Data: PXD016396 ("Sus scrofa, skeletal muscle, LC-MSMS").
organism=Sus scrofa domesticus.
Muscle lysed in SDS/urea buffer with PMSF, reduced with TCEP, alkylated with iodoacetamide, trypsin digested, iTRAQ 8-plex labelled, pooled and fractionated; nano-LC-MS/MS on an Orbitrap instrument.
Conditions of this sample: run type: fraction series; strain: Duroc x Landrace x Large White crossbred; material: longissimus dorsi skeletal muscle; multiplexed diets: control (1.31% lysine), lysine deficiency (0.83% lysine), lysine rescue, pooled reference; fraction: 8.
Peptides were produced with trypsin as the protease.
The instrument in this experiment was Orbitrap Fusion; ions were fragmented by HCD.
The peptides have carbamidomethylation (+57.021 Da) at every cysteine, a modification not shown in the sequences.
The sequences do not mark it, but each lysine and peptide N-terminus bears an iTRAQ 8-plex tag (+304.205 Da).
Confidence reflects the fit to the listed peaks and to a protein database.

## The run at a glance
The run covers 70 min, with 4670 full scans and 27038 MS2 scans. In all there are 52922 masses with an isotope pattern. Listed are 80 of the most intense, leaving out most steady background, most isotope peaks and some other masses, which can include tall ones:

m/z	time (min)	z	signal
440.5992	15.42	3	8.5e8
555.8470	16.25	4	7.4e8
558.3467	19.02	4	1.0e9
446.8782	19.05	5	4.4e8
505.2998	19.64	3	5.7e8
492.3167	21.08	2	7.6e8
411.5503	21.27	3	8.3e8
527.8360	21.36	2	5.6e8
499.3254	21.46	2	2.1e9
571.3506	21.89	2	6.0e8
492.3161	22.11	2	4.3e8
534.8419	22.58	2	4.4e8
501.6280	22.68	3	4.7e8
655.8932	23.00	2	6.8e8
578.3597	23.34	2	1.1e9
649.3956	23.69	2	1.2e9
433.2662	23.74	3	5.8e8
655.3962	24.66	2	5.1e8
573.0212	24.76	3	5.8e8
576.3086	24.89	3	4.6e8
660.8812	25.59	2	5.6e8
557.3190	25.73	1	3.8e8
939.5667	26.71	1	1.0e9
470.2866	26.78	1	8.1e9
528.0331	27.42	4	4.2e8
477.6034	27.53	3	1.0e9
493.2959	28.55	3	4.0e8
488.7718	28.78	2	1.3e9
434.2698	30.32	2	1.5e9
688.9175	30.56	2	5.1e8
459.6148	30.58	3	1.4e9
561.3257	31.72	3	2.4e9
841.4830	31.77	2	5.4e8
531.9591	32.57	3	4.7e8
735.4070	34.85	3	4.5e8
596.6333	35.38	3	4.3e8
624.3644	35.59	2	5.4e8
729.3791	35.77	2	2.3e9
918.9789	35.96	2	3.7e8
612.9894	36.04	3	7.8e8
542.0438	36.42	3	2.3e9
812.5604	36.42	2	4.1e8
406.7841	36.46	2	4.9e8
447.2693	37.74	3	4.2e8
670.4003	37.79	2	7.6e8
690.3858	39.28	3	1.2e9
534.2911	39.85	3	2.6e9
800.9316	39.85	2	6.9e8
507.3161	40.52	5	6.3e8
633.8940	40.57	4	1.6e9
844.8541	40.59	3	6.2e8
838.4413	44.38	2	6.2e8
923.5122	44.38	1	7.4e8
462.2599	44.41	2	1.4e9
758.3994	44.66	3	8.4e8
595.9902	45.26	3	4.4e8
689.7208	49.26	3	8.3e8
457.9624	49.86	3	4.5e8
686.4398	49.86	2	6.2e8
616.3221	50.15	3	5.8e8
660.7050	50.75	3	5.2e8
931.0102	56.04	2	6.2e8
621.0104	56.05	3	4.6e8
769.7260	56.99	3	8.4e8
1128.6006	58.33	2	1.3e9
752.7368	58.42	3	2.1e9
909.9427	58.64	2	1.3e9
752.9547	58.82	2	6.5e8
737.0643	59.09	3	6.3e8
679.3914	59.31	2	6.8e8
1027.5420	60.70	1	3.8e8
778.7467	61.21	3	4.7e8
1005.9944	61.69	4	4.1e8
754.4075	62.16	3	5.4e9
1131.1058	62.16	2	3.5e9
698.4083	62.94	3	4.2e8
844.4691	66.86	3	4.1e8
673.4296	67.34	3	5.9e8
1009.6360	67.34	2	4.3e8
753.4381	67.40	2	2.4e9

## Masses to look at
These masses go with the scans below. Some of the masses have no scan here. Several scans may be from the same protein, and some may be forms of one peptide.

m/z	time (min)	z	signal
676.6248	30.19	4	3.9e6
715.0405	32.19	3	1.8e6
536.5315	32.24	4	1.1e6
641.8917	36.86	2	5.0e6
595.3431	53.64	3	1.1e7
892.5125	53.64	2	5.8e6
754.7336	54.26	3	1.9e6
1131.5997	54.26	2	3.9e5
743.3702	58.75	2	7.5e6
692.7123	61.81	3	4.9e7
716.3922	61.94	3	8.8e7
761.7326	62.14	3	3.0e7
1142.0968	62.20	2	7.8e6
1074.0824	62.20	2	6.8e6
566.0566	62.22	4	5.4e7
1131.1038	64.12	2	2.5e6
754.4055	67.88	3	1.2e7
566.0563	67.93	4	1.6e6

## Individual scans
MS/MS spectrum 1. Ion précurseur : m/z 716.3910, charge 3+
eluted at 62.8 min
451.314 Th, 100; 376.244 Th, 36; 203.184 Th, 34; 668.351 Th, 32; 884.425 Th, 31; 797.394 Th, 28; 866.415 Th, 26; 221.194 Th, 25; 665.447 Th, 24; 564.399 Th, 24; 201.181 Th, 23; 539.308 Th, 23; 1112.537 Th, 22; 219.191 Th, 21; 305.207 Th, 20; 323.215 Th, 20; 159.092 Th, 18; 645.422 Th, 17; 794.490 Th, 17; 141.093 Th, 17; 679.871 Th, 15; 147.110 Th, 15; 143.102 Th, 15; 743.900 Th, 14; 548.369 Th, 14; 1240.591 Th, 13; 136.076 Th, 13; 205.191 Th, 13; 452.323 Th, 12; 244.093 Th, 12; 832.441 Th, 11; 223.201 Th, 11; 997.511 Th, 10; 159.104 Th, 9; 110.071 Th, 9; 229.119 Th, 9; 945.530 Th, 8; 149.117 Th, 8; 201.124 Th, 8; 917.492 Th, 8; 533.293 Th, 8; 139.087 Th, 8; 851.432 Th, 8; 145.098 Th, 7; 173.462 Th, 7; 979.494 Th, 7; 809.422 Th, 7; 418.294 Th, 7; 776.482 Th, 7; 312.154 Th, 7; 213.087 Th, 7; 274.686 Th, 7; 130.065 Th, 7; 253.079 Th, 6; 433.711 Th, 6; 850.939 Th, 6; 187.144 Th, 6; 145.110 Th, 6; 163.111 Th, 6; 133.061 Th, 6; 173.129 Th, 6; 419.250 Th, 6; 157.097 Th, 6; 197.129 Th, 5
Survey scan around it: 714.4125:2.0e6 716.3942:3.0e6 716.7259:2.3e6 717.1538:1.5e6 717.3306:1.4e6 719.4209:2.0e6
Peak annotations:
| m/z | ion |
|---|---|
| 451.314 | y1 |
| 564.399 | y2 |
| 665.447 | y3 |
| 794.490 | y4 |
| 376.244 | b1 |
| 539.308 | b2 |
| 668.351 | b3 |
| 797.394 | b4 |
| 884.425 | b5 |
| 997.511 | b6 |
| 1112.537 | b7 |
| 1240.591 | b8 |
| 776.482 | y4-H2O |
| 866.415 | b5-H2O |
| 979.494 | b6-H2O |
| 173.129 | SL-CO internal |
| 201.124 | SL internal |
| 229.119 | LD internal |
| 244.093 | DQ internal |
| 136.076 | imm. Y |
Top candidate: AYEESLDQLETLK
Assignment confidence: 99%
Source protein: Myosin-1 (MYH1, Q9TV61) (or a close relative)

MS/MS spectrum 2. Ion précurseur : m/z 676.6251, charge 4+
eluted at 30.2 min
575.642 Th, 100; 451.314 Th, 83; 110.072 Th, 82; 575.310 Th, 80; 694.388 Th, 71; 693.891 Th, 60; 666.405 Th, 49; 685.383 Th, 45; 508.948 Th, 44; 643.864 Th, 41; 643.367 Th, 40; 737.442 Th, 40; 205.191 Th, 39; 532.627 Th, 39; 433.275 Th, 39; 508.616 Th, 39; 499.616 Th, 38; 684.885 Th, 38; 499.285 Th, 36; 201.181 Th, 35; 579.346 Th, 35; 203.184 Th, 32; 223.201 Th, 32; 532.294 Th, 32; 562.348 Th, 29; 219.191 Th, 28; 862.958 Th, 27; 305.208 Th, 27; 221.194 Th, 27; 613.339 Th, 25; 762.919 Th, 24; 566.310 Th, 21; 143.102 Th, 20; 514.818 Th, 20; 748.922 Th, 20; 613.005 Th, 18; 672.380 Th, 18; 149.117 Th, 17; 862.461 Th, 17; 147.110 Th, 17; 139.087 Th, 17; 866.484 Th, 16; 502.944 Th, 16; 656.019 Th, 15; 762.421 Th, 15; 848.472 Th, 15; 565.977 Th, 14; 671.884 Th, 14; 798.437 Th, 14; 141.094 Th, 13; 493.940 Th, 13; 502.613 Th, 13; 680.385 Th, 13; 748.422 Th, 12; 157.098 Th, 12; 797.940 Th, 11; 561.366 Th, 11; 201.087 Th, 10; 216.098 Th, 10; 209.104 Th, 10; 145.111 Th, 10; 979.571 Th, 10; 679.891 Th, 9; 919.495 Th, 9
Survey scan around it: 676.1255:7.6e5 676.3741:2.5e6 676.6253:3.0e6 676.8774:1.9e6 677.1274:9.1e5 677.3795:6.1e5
Peak annotations:
| m/z | ion |
|---|---|
| 451.314 | y1 |
| 666.405 | y3 |
| 737.442 | y4 |
| 866.484 | y5 |
| 979.571 | y6 |
| 433.275 | b1 |
| 514.818 | b3 2+ |
| 579.346 | b4 2+ |
| 643.864 | b5 2+ |
| 694.388 | b6 2+ |
| 762.919 | b7 2+ |
| 508.948 | b7 3+ |
| 798.437 | b8 2+ |
| 532.627 | b8 3+ |
| 862.958 | b9 2+ |
| 575.642 | b9 3+ |
| 919.495 | b10 2+ |
| 613.339 | b10 3+ |
| 561.366 | y2-H2O |
| 562.348 | y2-NH3 |
| 848.472 | y5-H2O |
| 685.383 | b6-H2O 2+ |
| 672.380 | parent-NH3 4+ |
| 201.087 | AE internal |
| 209.104 | HA internal |
| 216.098 | SQ internal |
| 110.072 | imm. H |
Top candidate: QKYEETHAELEASQK
Assignment confidence: 99%
Source protein: Myosin-1 (MYH1, Q9TV61) (or a close relative)

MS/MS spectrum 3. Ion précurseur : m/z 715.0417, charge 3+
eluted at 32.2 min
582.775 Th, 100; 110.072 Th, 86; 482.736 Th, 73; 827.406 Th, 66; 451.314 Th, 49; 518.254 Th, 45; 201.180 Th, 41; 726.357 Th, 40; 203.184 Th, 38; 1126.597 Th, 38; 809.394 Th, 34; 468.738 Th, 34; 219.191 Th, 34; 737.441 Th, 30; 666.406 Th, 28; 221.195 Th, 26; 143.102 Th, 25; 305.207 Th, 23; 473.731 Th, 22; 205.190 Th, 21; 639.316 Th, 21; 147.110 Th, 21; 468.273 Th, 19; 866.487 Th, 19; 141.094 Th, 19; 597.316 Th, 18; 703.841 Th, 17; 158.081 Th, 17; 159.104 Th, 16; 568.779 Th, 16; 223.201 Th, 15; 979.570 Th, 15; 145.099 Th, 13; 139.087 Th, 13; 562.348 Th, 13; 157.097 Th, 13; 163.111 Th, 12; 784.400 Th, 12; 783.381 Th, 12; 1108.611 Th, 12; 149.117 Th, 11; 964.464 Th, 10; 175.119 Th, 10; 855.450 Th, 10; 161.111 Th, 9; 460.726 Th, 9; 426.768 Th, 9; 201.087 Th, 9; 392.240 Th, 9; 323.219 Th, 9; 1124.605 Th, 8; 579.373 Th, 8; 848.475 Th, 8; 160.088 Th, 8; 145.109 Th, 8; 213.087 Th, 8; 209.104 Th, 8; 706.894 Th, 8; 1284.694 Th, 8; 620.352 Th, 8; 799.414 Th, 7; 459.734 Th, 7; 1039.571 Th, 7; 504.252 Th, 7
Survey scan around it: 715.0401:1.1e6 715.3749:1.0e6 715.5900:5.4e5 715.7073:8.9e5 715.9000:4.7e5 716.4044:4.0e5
Compared with scan 2, the neutral mass is about 560.37 Da lighter. Recurring here: scan 2's y1, y3, y4, y5 and y6. Moved by the same mass, divided by the ion's charge: that scan's b7 2+ to 482.736 (b5 2+ here), b8 2+ to 518.254 (b6 2+ here), b9 2+ to 582.775 (b7 2+ here), b10 2+ to 639.316 (b8 2+ here).
Peak annotations:
| m/z | ion |
|---|---|
| 451.314 | y1 |
| 579.373 | y2 |
| 666.406 | y3 |
| 737.441 | y4 |
| 866.487 | y5 |
| 979.570 | y6 |
| 1108.611 | y7 |
| 468.273 | b1 |
| 597.316 | b2 |
| 726.357 | b3 |
| 827.406 | b4 |
| 964.464 | b5 |
| 482.736 | b5 2+ |
| 518.254 | b6 2+ |
| 582.775 | b7 2+ |
| 639.316 | b8 2+ |
| 703.841 | b9 2+ |
| 562.348 | y2-NH3 |
| 848.475 | y5-H2O |
| 809.394 | b4-H2O |
| 473.731 | b5-H2O 2+ |
| 799.414 | a4 |
| 201.087 | AE internal |
| 209.104 | HA internal |
| 110.072 | imm. H |
Top candidate: YEETHAELEASQK
Assignment confidence: 99%
Source protein: Myosin-1 (MYH1, Q9TV61) (or a close relative)

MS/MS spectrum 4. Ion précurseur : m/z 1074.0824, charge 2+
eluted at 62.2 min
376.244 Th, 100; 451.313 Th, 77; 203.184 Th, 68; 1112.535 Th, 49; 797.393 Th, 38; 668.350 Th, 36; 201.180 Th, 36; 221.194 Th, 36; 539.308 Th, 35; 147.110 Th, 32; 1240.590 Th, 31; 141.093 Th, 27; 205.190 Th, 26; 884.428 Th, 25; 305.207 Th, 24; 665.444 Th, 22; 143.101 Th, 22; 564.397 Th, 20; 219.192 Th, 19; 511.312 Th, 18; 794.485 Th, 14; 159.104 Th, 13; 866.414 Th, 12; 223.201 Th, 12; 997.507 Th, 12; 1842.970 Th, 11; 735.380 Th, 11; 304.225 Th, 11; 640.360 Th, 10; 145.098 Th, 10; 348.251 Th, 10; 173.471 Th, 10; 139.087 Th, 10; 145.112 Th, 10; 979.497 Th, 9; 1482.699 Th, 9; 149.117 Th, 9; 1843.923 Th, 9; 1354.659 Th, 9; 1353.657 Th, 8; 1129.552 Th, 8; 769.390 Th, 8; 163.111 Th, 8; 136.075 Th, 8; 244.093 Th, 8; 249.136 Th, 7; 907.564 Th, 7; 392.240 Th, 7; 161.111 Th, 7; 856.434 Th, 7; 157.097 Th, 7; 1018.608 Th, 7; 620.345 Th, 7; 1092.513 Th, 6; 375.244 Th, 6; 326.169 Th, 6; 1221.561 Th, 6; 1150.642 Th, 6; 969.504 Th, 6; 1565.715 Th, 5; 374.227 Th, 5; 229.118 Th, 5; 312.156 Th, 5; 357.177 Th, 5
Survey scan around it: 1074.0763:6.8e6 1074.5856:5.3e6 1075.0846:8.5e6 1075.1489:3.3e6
Same neutral mass as scan 1, at another charge. The peaks in common include scan 1's b5, b6, b7, b8, y1, y2, y3 and y4.
Peak annotations:
| m/z | ion |
|---|---|
| 451.313 | y1 |
| 564.397 | y2 |
| 665.444 | y3 |
| 794.485 | y4 |
| 907.564 | y5 |
| 1150.642 | y7 |
| 376.244 | b1 |
| 539.308 | b2 |
| 668.350 | b3 |
| 797.393 | b4 |
| 884.428 | b5 |
| 997.507 | b6 |
| 1112.535 | b7 |
| 1240.590 | b8 |
| 1353.657 | b9 |
| 1482.699 | b10 |
| 1018.608 | y6-NH3 |
| 866.414 | b5-H2O |
| 979.497 | b6-H2O |
| 348.251 | a1 |
| 511.312 | a2 |
| 640.360 | a3 |
| 969.504 | a6 |
| 229.118 | LD internal |
| 136.075 | imm. Y |
| 1354.659 | b9 isotope |
Top candidate: AYEESLDQLETLK
Assignment confidence: 99%
Source protein: Myosin-1 (MYH1, Q9TV61) (or a close relative)

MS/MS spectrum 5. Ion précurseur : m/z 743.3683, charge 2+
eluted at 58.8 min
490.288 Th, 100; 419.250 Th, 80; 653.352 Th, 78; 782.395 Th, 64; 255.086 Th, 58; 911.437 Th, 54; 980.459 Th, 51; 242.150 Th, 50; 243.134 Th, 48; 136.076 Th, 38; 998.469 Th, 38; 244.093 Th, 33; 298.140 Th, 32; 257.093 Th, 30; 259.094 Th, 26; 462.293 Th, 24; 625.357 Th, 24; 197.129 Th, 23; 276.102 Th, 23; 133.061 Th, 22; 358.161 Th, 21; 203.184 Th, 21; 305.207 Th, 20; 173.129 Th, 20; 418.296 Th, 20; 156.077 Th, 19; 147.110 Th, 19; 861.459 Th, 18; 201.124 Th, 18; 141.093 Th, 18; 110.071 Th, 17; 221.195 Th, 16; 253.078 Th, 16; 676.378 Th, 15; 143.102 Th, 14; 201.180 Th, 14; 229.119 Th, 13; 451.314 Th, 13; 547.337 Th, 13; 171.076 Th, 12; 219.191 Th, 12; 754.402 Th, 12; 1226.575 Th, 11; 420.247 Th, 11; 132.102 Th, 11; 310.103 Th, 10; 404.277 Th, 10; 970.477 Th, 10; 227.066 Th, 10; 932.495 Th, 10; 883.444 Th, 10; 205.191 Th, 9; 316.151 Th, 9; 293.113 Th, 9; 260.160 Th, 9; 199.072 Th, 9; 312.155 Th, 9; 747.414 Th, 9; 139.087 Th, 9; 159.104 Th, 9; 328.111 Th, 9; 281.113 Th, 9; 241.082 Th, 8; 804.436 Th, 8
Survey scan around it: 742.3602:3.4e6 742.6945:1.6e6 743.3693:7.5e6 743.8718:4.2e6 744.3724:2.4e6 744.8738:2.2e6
Peak annotations:
| m/z | ion |
|---|---|
| 132.102 | y1 |
| 260.160 | y2 |
| 419.250 | b1 |
| 490.288 | b2 |
| 653.352 | b3 |
| 782.395 | b4 |
| 911.437 | b5 |
| 998.469 | b6 |
| 1226.575 | b8 |
| 242.150 | y2-H2O |
| 243.134 | y2-NH3 |
| 358.161 | y3-NH3 |
| 980.459 | b6-H2O |
| 462.293 | a2 |
| 625.357 | a3 |
| 754.402 | a4 |
| 883.444 | a5 |
| 970.477 | a6 |
| 173.129 | SL-CO internal |
| 201.124 | SL internal |
| 229.119 | LD internal |
| 244.093 | DQ internal |
| 293.113 | YE internal |
| 298.140 | SLD-H2O internal |
| 316.151 | SLD internal |
| 136.076 | imm. Y |
Top candidate: NAYEESLDQL
Assignment confidence: 99%
Source protein: Myosin-1 (MYH1, Q9TV61) (or a close relative)

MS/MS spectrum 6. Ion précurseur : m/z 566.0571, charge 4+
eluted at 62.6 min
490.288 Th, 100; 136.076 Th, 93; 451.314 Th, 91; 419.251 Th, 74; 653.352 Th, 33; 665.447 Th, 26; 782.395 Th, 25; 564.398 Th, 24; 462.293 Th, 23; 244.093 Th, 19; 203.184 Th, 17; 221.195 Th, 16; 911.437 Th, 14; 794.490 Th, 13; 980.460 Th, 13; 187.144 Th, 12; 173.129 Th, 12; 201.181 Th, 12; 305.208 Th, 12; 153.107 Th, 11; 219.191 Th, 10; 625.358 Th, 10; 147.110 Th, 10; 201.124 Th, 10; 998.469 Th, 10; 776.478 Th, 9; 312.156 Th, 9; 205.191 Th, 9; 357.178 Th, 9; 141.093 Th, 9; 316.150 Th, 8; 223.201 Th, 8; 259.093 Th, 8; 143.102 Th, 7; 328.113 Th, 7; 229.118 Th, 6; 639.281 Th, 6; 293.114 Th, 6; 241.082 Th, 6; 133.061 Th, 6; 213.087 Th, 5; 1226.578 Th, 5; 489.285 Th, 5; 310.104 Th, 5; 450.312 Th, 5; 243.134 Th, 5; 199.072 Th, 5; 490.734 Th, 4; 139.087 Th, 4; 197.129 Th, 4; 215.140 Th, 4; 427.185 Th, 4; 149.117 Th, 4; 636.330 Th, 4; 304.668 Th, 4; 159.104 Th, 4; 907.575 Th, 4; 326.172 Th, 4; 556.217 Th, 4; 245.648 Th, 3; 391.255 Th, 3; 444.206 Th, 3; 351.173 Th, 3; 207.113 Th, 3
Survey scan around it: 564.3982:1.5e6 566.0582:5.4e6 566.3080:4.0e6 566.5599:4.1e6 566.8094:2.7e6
Compared with scan 1, the neutral mass is about 114.05 Da heavier. Shared peaks include that scan's y1, y2, y3 and y4. Shifted by that mass: scan 1's b1 to 490.288 (b2 here), b2 to 653.352 (b3 here), b3 to 782.395 (b4 here), b4 to 911.437 (b5 here), b5 to 998.469 (b6 here).
Peak annotations:
| m/z | ion |
|---|---|
| 451.314 | y1 |
| 564.398 | y2 |
| 665.447 | y3 |
| 794.490 | y4 |
| 907.575 | y5 |
| 419.251 | b1 |
| 490.288 | b2 |
| 653.352 | b3 |
| 782.395 | b4 |
| 911.437 | b5 |
| 998.469 | b6 |
| 1226.578 | b8 |
| 776.478 | y4-H2O |
| 636.330 | b3-NH3 |
| 980.460 | b6-H2O |
| 391.255 | a1 |
| 462.293 | a2 |
| 625.358 | a3 |
| 173.129 | SL-CO internal |
| 187.144 | TL-CO internal |
| 197.129 | TL-H2O internal |
| 201.124 | SL internal |
| 215.140 | TL internal |
| 229.118 | LD internal |
| 241.082 | EE-H2O internal |
| 243.134 | LE internal |
| 244.093 | DQ internal |
| 259.093 | EE internal |
| 293.114 | YE internal |
| 316.150 | SLD internal |
| 357.178 | LDQ internal |
| 444.206 | SLDQ internal |
| 136.076 | imm. Y |
Top candidate: NAYEESLDQLETLK
Assignment confidence: 99%
Source protein: Myosin-1 (MYH1, Q9TV61) (or a close relative)

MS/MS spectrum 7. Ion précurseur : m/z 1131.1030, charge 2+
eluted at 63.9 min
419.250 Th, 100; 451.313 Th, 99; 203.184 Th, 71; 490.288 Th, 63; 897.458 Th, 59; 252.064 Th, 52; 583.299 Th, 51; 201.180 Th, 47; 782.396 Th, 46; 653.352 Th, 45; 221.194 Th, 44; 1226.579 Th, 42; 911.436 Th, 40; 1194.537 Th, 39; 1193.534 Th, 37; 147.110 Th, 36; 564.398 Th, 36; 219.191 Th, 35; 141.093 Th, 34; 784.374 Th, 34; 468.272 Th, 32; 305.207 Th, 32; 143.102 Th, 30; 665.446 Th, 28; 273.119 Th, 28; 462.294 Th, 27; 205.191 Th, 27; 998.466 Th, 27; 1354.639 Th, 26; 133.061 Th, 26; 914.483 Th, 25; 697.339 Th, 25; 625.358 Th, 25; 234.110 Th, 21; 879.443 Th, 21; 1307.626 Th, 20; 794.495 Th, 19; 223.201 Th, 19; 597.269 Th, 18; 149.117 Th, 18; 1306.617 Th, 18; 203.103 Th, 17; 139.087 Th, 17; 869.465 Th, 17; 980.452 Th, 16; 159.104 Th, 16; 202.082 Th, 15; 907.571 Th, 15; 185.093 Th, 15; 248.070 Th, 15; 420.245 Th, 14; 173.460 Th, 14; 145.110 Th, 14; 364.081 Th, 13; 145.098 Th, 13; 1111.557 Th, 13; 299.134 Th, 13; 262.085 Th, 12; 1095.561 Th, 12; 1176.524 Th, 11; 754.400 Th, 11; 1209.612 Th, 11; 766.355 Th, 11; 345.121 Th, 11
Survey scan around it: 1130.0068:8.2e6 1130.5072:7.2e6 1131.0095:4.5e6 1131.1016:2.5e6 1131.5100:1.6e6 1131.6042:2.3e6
Same neutral mass as scan 6, at another charge. The peaks in common include that scan's b5, b6, b8, y1, y2, y3, y4 and y5.
Peak annotations:
| m/z | ion |
|---|---|
| 451.313 | y1 |
| 564.398 | y2 |
| 665.446 | y3 |
| 794.495 | y4 |
| 907.571 | y5 |
| 419.250 | b1 |
| 490.288 | b2 |
| 653.352 | b3 |
| 782.396 | b4 |
| 911.436 | b5 |
| 998.466 | b6 |
| 1111.557 | b7 |
| 1226.579 | b8 |
| 1354.639 | b9 |
| 980.452 | b6-H2O |
| 462.294 | a2 |
| 625.358 | a3 |
| 754.400 | a4 |
Top candidate: NAYEESLDQLETLK
Assignment confidence: 99%
Source protein: Myosin-1 (MYH1, Q9TV61) (or a close relative)

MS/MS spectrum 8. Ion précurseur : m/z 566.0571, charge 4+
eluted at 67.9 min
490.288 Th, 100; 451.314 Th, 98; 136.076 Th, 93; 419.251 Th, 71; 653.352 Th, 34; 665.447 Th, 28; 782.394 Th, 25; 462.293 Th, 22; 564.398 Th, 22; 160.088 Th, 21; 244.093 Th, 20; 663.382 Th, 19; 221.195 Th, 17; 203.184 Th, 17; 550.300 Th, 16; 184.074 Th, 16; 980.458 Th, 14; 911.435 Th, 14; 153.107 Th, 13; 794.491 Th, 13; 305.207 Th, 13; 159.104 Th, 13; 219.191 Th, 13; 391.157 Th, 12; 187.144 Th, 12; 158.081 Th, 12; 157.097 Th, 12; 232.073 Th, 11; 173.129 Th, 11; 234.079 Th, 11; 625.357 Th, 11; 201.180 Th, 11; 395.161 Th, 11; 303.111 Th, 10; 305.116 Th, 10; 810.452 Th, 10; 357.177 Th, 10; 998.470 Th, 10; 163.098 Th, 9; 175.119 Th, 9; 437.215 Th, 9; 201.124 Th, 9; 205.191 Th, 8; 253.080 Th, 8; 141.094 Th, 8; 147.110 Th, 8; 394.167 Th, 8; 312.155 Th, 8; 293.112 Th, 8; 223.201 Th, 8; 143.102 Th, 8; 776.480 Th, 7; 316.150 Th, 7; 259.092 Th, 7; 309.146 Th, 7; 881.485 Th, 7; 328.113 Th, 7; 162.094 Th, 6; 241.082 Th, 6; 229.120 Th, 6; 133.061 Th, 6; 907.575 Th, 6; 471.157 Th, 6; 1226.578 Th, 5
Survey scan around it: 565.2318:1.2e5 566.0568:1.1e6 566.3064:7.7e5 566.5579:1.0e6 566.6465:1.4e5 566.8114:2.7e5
The same precursor as scan 6, but 5 min later. Shared peaks include that scan's b5, b6, b8, y1, y2, y3, y4 and y5.
Peak annotations:
| m/z | ion |
|---|---|
| 451.314 | y1 |
| 564.398 | y2 |
| 665.447 | y3 |
| 794.491 | y4 |
| 907.575 | y5 |
| 419.251 | b1 |
| 490.288 | b2 |
| 653.352 | b3 |
| 782.394 | b4 |
| 911.435 | b5 |
| 998.470 | b6 |
| 1226.578 | b8 |
| 776.480 | y4-H2O |
| 980.458 | b6-H2O |
| 462.293 | a2 |
| 625.357 | a3 |
| 173.129 | SL-CO internal |
| 201.124 | SL internal |
| 241.082 | EE-H2O internal |
| 244.093 | DQ internal |
| 259.092 | EE internal |
| 293.112 | YE internal |
| 316.150 | SLD internal |
| 357.177 | LDQ internal |
| 136.076 | imm. Y |
Top candidate: NAYEESLDQLETLK
Assignment confidence: 99%
Source protein: Myosin-1 (MYH1, Q9TV61) (or a close relative)

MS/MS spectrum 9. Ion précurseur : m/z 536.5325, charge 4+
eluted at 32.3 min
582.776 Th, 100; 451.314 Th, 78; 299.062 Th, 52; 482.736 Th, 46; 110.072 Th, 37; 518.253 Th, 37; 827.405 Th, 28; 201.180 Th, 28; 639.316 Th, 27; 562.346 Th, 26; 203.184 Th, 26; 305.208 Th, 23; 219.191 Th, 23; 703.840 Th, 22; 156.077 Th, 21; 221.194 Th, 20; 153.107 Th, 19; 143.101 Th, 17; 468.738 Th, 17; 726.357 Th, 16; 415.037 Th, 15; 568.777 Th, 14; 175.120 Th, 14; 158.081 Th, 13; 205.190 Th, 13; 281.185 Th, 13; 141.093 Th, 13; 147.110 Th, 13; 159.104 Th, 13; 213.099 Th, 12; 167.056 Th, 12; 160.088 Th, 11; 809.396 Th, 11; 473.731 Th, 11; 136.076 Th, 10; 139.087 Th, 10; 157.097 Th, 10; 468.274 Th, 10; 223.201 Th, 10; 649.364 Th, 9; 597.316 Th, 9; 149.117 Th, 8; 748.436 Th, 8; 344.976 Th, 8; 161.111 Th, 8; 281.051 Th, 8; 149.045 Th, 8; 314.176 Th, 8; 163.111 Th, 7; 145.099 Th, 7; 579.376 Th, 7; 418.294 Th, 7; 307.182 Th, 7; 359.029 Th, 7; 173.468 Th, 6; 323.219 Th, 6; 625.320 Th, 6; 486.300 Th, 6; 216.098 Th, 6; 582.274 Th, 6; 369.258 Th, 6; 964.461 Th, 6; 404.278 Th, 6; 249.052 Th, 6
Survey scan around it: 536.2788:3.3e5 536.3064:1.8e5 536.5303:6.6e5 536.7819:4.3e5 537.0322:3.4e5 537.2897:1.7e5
Same neutral mass as scan 3, in a different charge state and at about the same time. The peaks in common include that scan's b5, b5 2+, b6 2+, b7 2+, b8 2+, b9 2+, y1 and y2.
Peak annotations:
| m/z | ion |
|---|---|
| 451.314 | y1 |
| 579.376 | y2 |
| 468.274 | b1 |
| 597.316 | b2 |
| 726.357 | b3 |
| 827.405 | b4 |
| 964.461 | b5 |
| 482.736 | b5 2+ |
| 518.253 | b6 2+ |
| 582.776 | b7 2+ |
| 639.316 | b8 2+ |
| 703.840 | b9 2+ |
| 562.346 | y2-NH3 |
| 809.396 | b4-H2O |
| 473.731 | b5-H2O 2+ |
| 216.098 | SQ internal |
| 110.072 | imm. H |
| 136.076 | imm. Y |
Top candidate: YEETHAELEASQK
Assignment confidence: 99%
Source protein: Myosin-1 (MYH1, Q9TV61) (or a close relative)

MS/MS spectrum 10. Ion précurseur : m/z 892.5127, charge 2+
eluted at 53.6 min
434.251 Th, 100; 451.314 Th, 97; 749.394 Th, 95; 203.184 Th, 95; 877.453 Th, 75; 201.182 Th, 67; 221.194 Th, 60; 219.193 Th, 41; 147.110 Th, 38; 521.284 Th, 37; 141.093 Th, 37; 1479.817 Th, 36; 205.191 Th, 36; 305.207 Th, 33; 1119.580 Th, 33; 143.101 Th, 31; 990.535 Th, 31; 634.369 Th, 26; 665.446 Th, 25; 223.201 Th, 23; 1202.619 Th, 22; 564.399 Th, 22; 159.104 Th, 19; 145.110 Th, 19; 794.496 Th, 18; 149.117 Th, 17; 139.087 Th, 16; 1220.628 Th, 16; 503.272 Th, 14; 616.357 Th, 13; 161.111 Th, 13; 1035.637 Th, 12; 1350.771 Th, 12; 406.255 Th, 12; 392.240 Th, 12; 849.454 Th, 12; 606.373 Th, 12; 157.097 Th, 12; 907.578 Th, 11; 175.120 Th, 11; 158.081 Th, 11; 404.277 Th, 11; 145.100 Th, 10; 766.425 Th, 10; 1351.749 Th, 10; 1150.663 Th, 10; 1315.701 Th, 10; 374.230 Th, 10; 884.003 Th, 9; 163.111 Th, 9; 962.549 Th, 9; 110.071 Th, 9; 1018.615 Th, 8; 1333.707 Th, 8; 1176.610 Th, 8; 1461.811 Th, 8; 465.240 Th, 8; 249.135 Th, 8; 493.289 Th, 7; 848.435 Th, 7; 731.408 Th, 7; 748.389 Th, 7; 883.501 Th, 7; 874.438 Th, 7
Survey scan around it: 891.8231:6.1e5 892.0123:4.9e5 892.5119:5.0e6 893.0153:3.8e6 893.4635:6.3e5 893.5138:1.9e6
Against scan 4, this peptide measures about 363.14 Da lighter. Shared peaks include scan 4's y1, y2, y3, y4, y5 and y7. Shifted by that mass: that scan's b4 to 434.251 (b1 here), b5 to 521.284 (b2 here), b6 to 634.369 (b3 here), b7 to 749.394 (b4 here), b8 to 877.453 (b5 here).
Peak annotations:
| m/z | ion |
|---|---|
| 451.314 | y1 |
| 564.399 | y2 |
| 665.446 | y3 |
| 794.496 | y4 |
| 907.578 | y5 |
| 1035.637 | y6 |
| 1150.663 | y7 |
| 1350.771 | y9 |
| 434.251 | b1 |
| 521.284 | b2 |
| 634.369 | b3 |
| 749.394 | b4 |
| 877.453 | b5 |
| 990.535 | b6 |
| 1119.580 | b7 |
| 1220.628 | b8 |
| 1333.707 | b9 |
| 503.272 | b2-H2O |
| 616.357 | b3-H2O |
| 1202.619 | b8-H2O |
| 1315.701 | b9-H2O |
| 406.255 | a1 |
| 493.289 | a2 |
| 606.373 | a3 |
| 849.454 | a5 |
| 883.501 | parent-H2O 2+ |
| 884.003 | parent-NH3 2+ |
Top candidate: ESLDQLETLK
Assignment confidence: 99%
Source protein: Myosin-1 (MYH1, Q9TV61) (or a close relative)

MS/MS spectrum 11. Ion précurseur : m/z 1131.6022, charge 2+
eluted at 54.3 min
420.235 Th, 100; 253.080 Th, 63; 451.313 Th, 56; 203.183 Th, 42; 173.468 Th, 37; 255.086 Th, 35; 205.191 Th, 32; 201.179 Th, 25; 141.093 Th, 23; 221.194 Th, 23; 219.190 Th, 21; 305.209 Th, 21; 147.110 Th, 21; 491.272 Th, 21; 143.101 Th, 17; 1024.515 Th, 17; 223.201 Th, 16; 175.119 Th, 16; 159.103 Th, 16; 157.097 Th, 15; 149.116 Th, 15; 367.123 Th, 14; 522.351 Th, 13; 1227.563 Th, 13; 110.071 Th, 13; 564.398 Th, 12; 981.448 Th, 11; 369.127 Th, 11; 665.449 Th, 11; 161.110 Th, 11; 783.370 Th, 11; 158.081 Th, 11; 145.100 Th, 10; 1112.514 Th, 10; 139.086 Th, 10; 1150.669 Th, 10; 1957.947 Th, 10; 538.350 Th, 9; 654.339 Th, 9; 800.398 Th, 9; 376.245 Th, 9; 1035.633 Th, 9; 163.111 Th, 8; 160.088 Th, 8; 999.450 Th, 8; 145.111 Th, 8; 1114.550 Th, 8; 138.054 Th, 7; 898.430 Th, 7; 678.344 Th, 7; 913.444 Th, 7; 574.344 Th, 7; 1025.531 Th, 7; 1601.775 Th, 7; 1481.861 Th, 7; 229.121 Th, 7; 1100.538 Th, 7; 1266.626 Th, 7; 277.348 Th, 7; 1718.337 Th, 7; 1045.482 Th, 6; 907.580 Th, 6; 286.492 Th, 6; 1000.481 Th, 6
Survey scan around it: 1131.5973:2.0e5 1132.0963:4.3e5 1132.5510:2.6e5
Against scan 6, the neutral mass is about 0.99 Da heavier. Recurring here: scan 6's y1, y2, y3 and y5. Moved by the same mass: that scan's b1 to 420.235, b2 to 491.272, b3 to 654.339, b4 to 783.370, b6 to 999.450.
Peak annotations:
| m/z | ion |
|---|---|
| 451.313 | y1 |
| 564.398 | y2 |
| 665.449 | y3 |
| 907.580 | y5 |
| 1035.633 | y6 |
| 1150.669 | y7 |
| 420.235 | b1 |
| 491.272 | b2 |
| 654.339 | b3 |
| 783.370 | b4 |
| 999.450 | b6 |
| 1112.514 | b7 |
| 1227.563 | b8 |
| 981.448 | b6-H2O |
| 305.209 | whole tag |
Top candidate: N[+0.9840]AYEESLDQLETLK
Assignment confidence: 99%
Source protein: Myosin-1 (MYH1, Q9TV61) (or a close relative)

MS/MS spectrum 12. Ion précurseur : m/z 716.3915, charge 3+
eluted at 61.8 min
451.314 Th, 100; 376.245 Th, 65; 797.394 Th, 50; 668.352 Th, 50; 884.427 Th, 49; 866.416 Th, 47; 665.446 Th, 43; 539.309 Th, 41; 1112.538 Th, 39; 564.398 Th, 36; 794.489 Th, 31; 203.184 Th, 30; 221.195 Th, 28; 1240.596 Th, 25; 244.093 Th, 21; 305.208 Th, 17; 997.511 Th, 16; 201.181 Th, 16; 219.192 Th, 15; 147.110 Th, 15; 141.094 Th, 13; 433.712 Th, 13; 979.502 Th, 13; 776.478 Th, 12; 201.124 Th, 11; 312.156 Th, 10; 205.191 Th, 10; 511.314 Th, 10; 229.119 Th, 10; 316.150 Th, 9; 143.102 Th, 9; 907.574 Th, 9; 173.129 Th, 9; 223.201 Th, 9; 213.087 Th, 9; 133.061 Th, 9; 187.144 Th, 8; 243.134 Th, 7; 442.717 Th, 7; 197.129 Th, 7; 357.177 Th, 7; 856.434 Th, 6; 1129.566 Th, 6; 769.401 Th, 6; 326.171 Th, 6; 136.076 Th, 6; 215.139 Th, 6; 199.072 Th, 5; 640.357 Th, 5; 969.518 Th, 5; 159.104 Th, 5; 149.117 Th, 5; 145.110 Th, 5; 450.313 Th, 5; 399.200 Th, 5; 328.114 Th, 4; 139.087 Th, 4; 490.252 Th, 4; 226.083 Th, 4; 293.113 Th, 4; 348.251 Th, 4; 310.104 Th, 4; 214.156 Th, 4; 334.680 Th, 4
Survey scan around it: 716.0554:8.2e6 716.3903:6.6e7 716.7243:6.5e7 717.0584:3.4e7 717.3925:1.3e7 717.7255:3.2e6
Same precursor as scan 1. Shared peaks include scan 1's b5, b6, b7, b8, y1, y2, y3 and y4.
Peak annotations:
| m/z | ion |
|---|---|
| 451.314 | y1 |
| 564.398 | y2 |
| 665.446 | y3 |
| 794.489 | y4 |
| 907.574 | y5 |
| 376.245 | b1 |
| 539.309 | b2 |
| 668.352 | b3 |
| 797.394 | b4 |
| 884.427 | b5 |
| 997.511 | b6 |
| 1112.538 | b7 |
| 1240.596 | b8 |
| 776.478 | y4-H2O |
| 866.416 | b5-H2O |
| 979.502 | b6-H2O |
| 348.251 | a1 |
| 511.314 | a2 |
| 640.357 | a3 |
| 769.401 | a4 |
| 856.434 | a5 |
| 969.518 | a6 |
| 173.129 | SL-CO internal |
| 187.144 | TL-CO internal |
| 197.129 | TL-H2O internal |
| 201.124 | SL internal |
| 215.139 | TL internal |
| 229.119 | LD internal |
| 243.134 | LE internal |
| 244.093 | DQ internal |
| 293.113 | YE internal |
| 316.150 | SLD internal |
| 357.177 | LDQ internal |
| 136.076 | imm. Y |
Top candidate: AYEESLDQLETLK
Assignment confidence: 99%
Source protein: Myosin-1 (MYH1, Q9TV61) (or a close relative)

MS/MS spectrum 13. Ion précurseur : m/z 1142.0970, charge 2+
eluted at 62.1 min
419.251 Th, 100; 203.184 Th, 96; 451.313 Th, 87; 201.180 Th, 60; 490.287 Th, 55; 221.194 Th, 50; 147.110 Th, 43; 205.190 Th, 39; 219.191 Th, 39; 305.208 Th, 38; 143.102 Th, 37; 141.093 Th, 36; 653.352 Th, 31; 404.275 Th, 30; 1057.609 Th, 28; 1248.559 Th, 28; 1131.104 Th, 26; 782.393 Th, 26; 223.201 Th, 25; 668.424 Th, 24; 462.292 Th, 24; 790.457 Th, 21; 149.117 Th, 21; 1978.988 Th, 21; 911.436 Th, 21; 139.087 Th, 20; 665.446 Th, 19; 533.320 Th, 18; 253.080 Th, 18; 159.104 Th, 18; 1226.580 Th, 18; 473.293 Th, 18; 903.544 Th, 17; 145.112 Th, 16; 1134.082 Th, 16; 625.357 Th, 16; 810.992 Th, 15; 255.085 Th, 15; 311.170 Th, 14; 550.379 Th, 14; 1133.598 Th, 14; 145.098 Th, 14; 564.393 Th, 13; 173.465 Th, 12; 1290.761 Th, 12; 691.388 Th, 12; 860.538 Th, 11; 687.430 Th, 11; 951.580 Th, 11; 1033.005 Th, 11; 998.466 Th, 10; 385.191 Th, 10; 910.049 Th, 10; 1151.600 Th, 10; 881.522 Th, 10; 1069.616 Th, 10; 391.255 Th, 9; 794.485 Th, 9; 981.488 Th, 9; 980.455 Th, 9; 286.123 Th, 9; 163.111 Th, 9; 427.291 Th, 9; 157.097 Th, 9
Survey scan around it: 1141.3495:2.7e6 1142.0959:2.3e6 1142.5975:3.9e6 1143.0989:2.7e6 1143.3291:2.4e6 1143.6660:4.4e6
Against scan 6, the neutral mass is about 21.98 Da heavier. The peaks in common include scan 6's b3, b4, b5, b6, y1, y2, y3 and y4. Moved by the same mass: that scan's b8 to 1248.559.
Peak annotations:
| m/z | ion |
|---|---|
| 451.313 | y1 |
| 564.393 | y2 |
| 665.446 | y3 |
| 794.485 | y4 |
| 419.251 | b1 |
| 490.287 | b2 |
| 653.352 | b3 |
| 782.393 | b4 |
| 911.436 | b5 |
| 998.466 | b6 |
| 1248.559 | b8 |
| 980.455 | b6-H2O |
| 391.255 | a1 |
| 462.292 | a2 |
| 625.357 | a3 |
| 305.208 | whole tag |
Top candidate: NAYEESLDQLETLK + a sodium ion in place of a proton (+21.982 Da) (site open)
Assignment confidence: 90%
Source protein: Myosin-1 (MYH1, Q9TV61) (or a close relative)

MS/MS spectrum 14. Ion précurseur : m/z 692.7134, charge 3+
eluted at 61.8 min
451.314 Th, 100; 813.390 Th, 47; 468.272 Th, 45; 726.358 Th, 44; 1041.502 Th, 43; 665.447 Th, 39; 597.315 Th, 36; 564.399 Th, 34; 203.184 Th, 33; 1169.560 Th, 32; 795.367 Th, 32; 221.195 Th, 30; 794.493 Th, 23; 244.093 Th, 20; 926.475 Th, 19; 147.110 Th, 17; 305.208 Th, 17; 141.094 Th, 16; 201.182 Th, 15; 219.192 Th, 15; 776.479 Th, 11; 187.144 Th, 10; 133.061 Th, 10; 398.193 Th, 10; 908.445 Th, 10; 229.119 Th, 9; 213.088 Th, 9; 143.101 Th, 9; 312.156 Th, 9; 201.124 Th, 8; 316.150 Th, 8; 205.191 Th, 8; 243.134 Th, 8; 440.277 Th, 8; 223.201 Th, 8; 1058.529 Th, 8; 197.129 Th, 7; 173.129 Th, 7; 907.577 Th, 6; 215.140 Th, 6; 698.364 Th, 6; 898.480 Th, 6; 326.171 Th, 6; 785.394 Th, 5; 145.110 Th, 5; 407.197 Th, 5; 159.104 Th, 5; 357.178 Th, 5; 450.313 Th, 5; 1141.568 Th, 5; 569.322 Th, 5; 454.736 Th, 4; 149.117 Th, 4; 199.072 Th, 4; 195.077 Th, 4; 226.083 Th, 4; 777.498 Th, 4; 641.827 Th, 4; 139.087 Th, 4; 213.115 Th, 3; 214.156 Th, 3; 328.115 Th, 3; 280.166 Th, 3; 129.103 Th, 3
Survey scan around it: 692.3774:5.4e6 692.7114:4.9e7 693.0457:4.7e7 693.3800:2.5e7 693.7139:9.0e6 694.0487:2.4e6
Compared with scan 4, this peptide measures about 71.03 Da lighter. The peaks in common include scan 4's y1, y2, y3, y4 and y5. Shifted by that mass: scan 4's b2 to 468.272 (b1 here), b3 to 597.315 (b2 here), b4 to 726.358 (b3 here), b5 to 813.390 (b4 here), b6 to 926.475 (b5 here).
Peak annotations:
| m/z | ion |
|---|---|
| 451.314 | y1 |
| 564.399 | y2 |
| 665.447 | y3 |
| 794.493 | y4 |
| 907.577 | y5 |
| 468.272 | b1 |
| 597.315 | b2 |
| 726.358 | b3 |
| 813.390 | b4 |
| 926.475 | b5 |
| 1041.502 | b6 |
| 1169.560 | b7 |
| 776.479 | y4-H2O |
| 440.277 | a1 |
| 569.322 | a2 |
| 698.364 | a3 |
| 785.394 | a4 |
| 898.480 | a5 |
| 1141.568 | a7 |
| 173.129 | SL-CO internal |
| 187.144 | TL-CO internal |
| 197.129 | TL-H2O internal |
| 201.124 | SL internal |
| 215.140 | TL internal |
| 229.119 | LD internal |
| 243.134 | LE internal |
| 244.093 | DQ internal |
| 316.150 | SLD internal |
| 357.178 | LDQ internal |
Top candidate: YEESLDQLETLK
Assignment confidence: 99%
Source protein: Myosin-1 (MYH1, Q9TV61) (or a close relative)

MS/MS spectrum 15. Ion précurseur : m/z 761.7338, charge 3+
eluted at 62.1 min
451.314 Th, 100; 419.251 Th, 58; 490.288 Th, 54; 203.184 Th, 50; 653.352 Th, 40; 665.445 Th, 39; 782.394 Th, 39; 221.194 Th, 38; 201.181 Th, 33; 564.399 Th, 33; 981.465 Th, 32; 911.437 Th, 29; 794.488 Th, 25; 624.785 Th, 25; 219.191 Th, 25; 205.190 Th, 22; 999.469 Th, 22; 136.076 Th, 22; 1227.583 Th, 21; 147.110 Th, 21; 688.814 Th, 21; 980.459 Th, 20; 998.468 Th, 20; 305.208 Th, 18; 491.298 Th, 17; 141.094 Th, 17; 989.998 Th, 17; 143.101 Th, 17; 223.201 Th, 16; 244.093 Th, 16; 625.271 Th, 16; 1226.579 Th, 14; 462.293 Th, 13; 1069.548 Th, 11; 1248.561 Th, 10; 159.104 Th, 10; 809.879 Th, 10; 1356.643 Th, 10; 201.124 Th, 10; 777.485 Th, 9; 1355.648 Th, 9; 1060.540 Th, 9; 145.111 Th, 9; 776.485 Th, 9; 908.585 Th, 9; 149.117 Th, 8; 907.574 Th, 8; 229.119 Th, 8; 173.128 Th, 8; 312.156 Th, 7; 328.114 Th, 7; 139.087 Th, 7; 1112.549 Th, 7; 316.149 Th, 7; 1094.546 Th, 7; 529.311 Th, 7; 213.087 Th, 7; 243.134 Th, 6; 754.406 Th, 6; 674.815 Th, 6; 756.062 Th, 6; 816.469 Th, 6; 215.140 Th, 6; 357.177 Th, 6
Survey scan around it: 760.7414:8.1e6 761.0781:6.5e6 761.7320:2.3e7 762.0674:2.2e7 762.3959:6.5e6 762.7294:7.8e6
The same neutral mass as scan 13, in a different charge state and at about the same time. Shared peaks include scan 13's b4, b5, b6, b8, y1, y2, y3 and y4.
Peak annotations:
| m/z | ion |
|---|---|
| 451.314 | y1 |
| 564.399 | y2 |
| 665.445 | y3 |
| 794.488 | y4 |
| 907.574 | y5 |
| 419.251 | b1 |
| 490.288 | b2 |
| 653.352 | b3 |
| 782.394 | b4 |
| 911.437 | b5 |
| 998.468 | b6 |
| 1248.561 | b8 |
| 980.459 | b6-H2O |
| 462.293 | a2 |
| 756.062 | parent-NH3 3+ |
| 173.128 | SL-CO internal |
| 201.124 | SL internal |
| 243.134 | LE internal |
| 136.076 | imm. Y |
| 908.585 | y5 isotope |
| 999.469 | b6 isotope |
Top candidate: NAYEESLDQLETLK + a sodium ion in place of a proton (+21.982 Da) (site open)
Assignment confidence: 90%
Source protein: Myosin-1 (MYH1, Q9TV61) (or a close relative)

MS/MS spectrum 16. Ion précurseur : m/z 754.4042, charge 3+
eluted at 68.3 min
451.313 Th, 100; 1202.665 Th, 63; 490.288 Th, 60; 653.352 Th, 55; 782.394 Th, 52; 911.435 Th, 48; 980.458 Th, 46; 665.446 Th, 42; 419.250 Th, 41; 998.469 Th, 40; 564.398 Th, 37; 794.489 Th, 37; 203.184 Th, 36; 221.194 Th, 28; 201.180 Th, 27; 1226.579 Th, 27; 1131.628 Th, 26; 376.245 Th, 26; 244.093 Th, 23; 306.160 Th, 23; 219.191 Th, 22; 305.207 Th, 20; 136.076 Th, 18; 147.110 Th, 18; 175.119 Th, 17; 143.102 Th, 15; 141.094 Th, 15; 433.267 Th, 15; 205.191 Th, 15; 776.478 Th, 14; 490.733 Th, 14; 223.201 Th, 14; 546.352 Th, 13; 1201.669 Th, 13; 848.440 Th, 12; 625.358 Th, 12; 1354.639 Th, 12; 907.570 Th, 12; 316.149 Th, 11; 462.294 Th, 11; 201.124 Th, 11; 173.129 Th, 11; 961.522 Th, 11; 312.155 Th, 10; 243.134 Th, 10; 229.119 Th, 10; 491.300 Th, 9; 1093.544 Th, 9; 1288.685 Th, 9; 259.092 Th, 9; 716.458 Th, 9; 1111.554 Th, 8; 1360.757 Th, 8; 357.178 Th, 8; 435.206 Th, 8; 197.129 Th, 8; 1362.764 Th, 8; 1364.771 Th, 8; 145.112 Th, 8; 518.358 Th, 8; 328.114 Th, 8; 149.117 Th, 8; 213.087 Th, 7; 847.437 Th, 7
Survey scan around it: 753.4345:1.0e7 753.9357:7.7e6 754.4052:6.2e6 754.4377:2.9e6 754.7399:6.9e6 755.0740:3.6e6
The same neutral mass as scan 7, in a different charge state, but 4 min later. Recurring here: that scan's b7, b8, b9, y1, y2, y3, y4 and y5.
Peak annotations:
| m/z | ion |
|---|---|
| 451.313 | y1 |
| 564.398 | y2 |
| 665.446 | y3 |
| 794.489 | y4 |
| 907.570 | y5 |
| 419.250 | b1 |
| 490.288 | b2 |
| 653.352 | b3 |
| 782.394 | b4 |
| 911.435 | b5 |
| 998.469 | b6 |
| 1111.554 | b7 |
| 1226.579 | b8 |
| 1354.639 | b9 |
| 776.478 | y4-H2O |
| 980.458 | b6-H2O |
| 1093.544 | b7-H2O |
| 462.294 | a2 |
| 625.358 | a3 |
| 173.129 | SL-CO internal |
| 201.124 | SL internal |
| 229.119 | LD internal |
| 243.134 | LE internal |
| 244.093 | DQ internal |
| 259.092 | EE internal |
| 316.149 | SLD internal |
| 136.076 | imm. Y |
Top candidate: NAYEESLDQLETLK
Assignment confidence: 99%
Source protein: Myosin-1 (MYH1, Q9TV61) (or a close relative)

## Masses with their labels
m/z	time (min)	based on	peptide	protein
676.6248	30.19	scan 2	QKYEETHAELEASQK	MYH1 (or a close relative)
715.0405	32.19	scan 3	YEETHAELEASQK	MYH1 (or a close relative)
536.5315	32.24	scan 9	YEETHAELEASQK	MYH1 (or a close relative)
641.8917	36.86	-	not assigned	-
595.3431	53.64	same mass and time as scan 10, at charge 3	ESLDQLETLK	MYH1 (or a close relative)
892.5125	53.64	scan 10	ESLDQLETLK	MYH1 (or a close relative)
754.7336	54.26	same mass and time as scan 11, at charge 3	N[+0.9840]AYEESLDQLETLK	MYH1 (or a close relative)
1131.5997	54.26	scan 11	N[+0.9840]AYEESLDQLETLK	MYH1 (or a close relative)
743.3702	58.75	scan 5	NAYEESLDQL	MYH1 (or a close relative)
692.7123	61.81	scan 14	YEESLDQLETLK	MYH1 (or a close relative)
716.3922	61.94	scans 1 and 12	AYEESLDQLETLK	MYH1 (or a close relative)
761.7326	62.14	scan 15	NAYEESLDQLETLK and a sodium ion in place of a proton (+21.982 Da), position not fixed by the fragments	MYH1 (or a close relative)
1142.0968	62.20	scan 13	NAYEESLDQLETLK + a sodium ion in place of a proton (+21.982 Da) (site open)	MYH1 (or a close relative)
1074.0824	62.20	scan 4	AYEESLDQLETLK	MYH1 (or a close relative)
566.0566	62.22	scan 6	NAYEESLDQLETLK	MYH1 (or a close relative)
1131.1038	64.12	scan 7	NAYEESLDQLETLK	MYH1 (or a close relative)
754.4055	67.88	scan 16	NAYEESLDQLETLK	MYH1 (or a close relative)
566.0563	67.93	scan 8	NAYEESLDQLETLK	MYH1 (or a close relative)

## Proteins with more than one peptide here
- Scans 1, 2, 3, 4, 5, 6, 7, 8, 9, 10, 11, 12, 13, 14, 15 and 16: 7 peptides of Myosin-1 (MYH1, Q9TV61). These scans cover residues 1462-1476 and 1490-1503 of its 1939 residues. Each could also come from a close relative.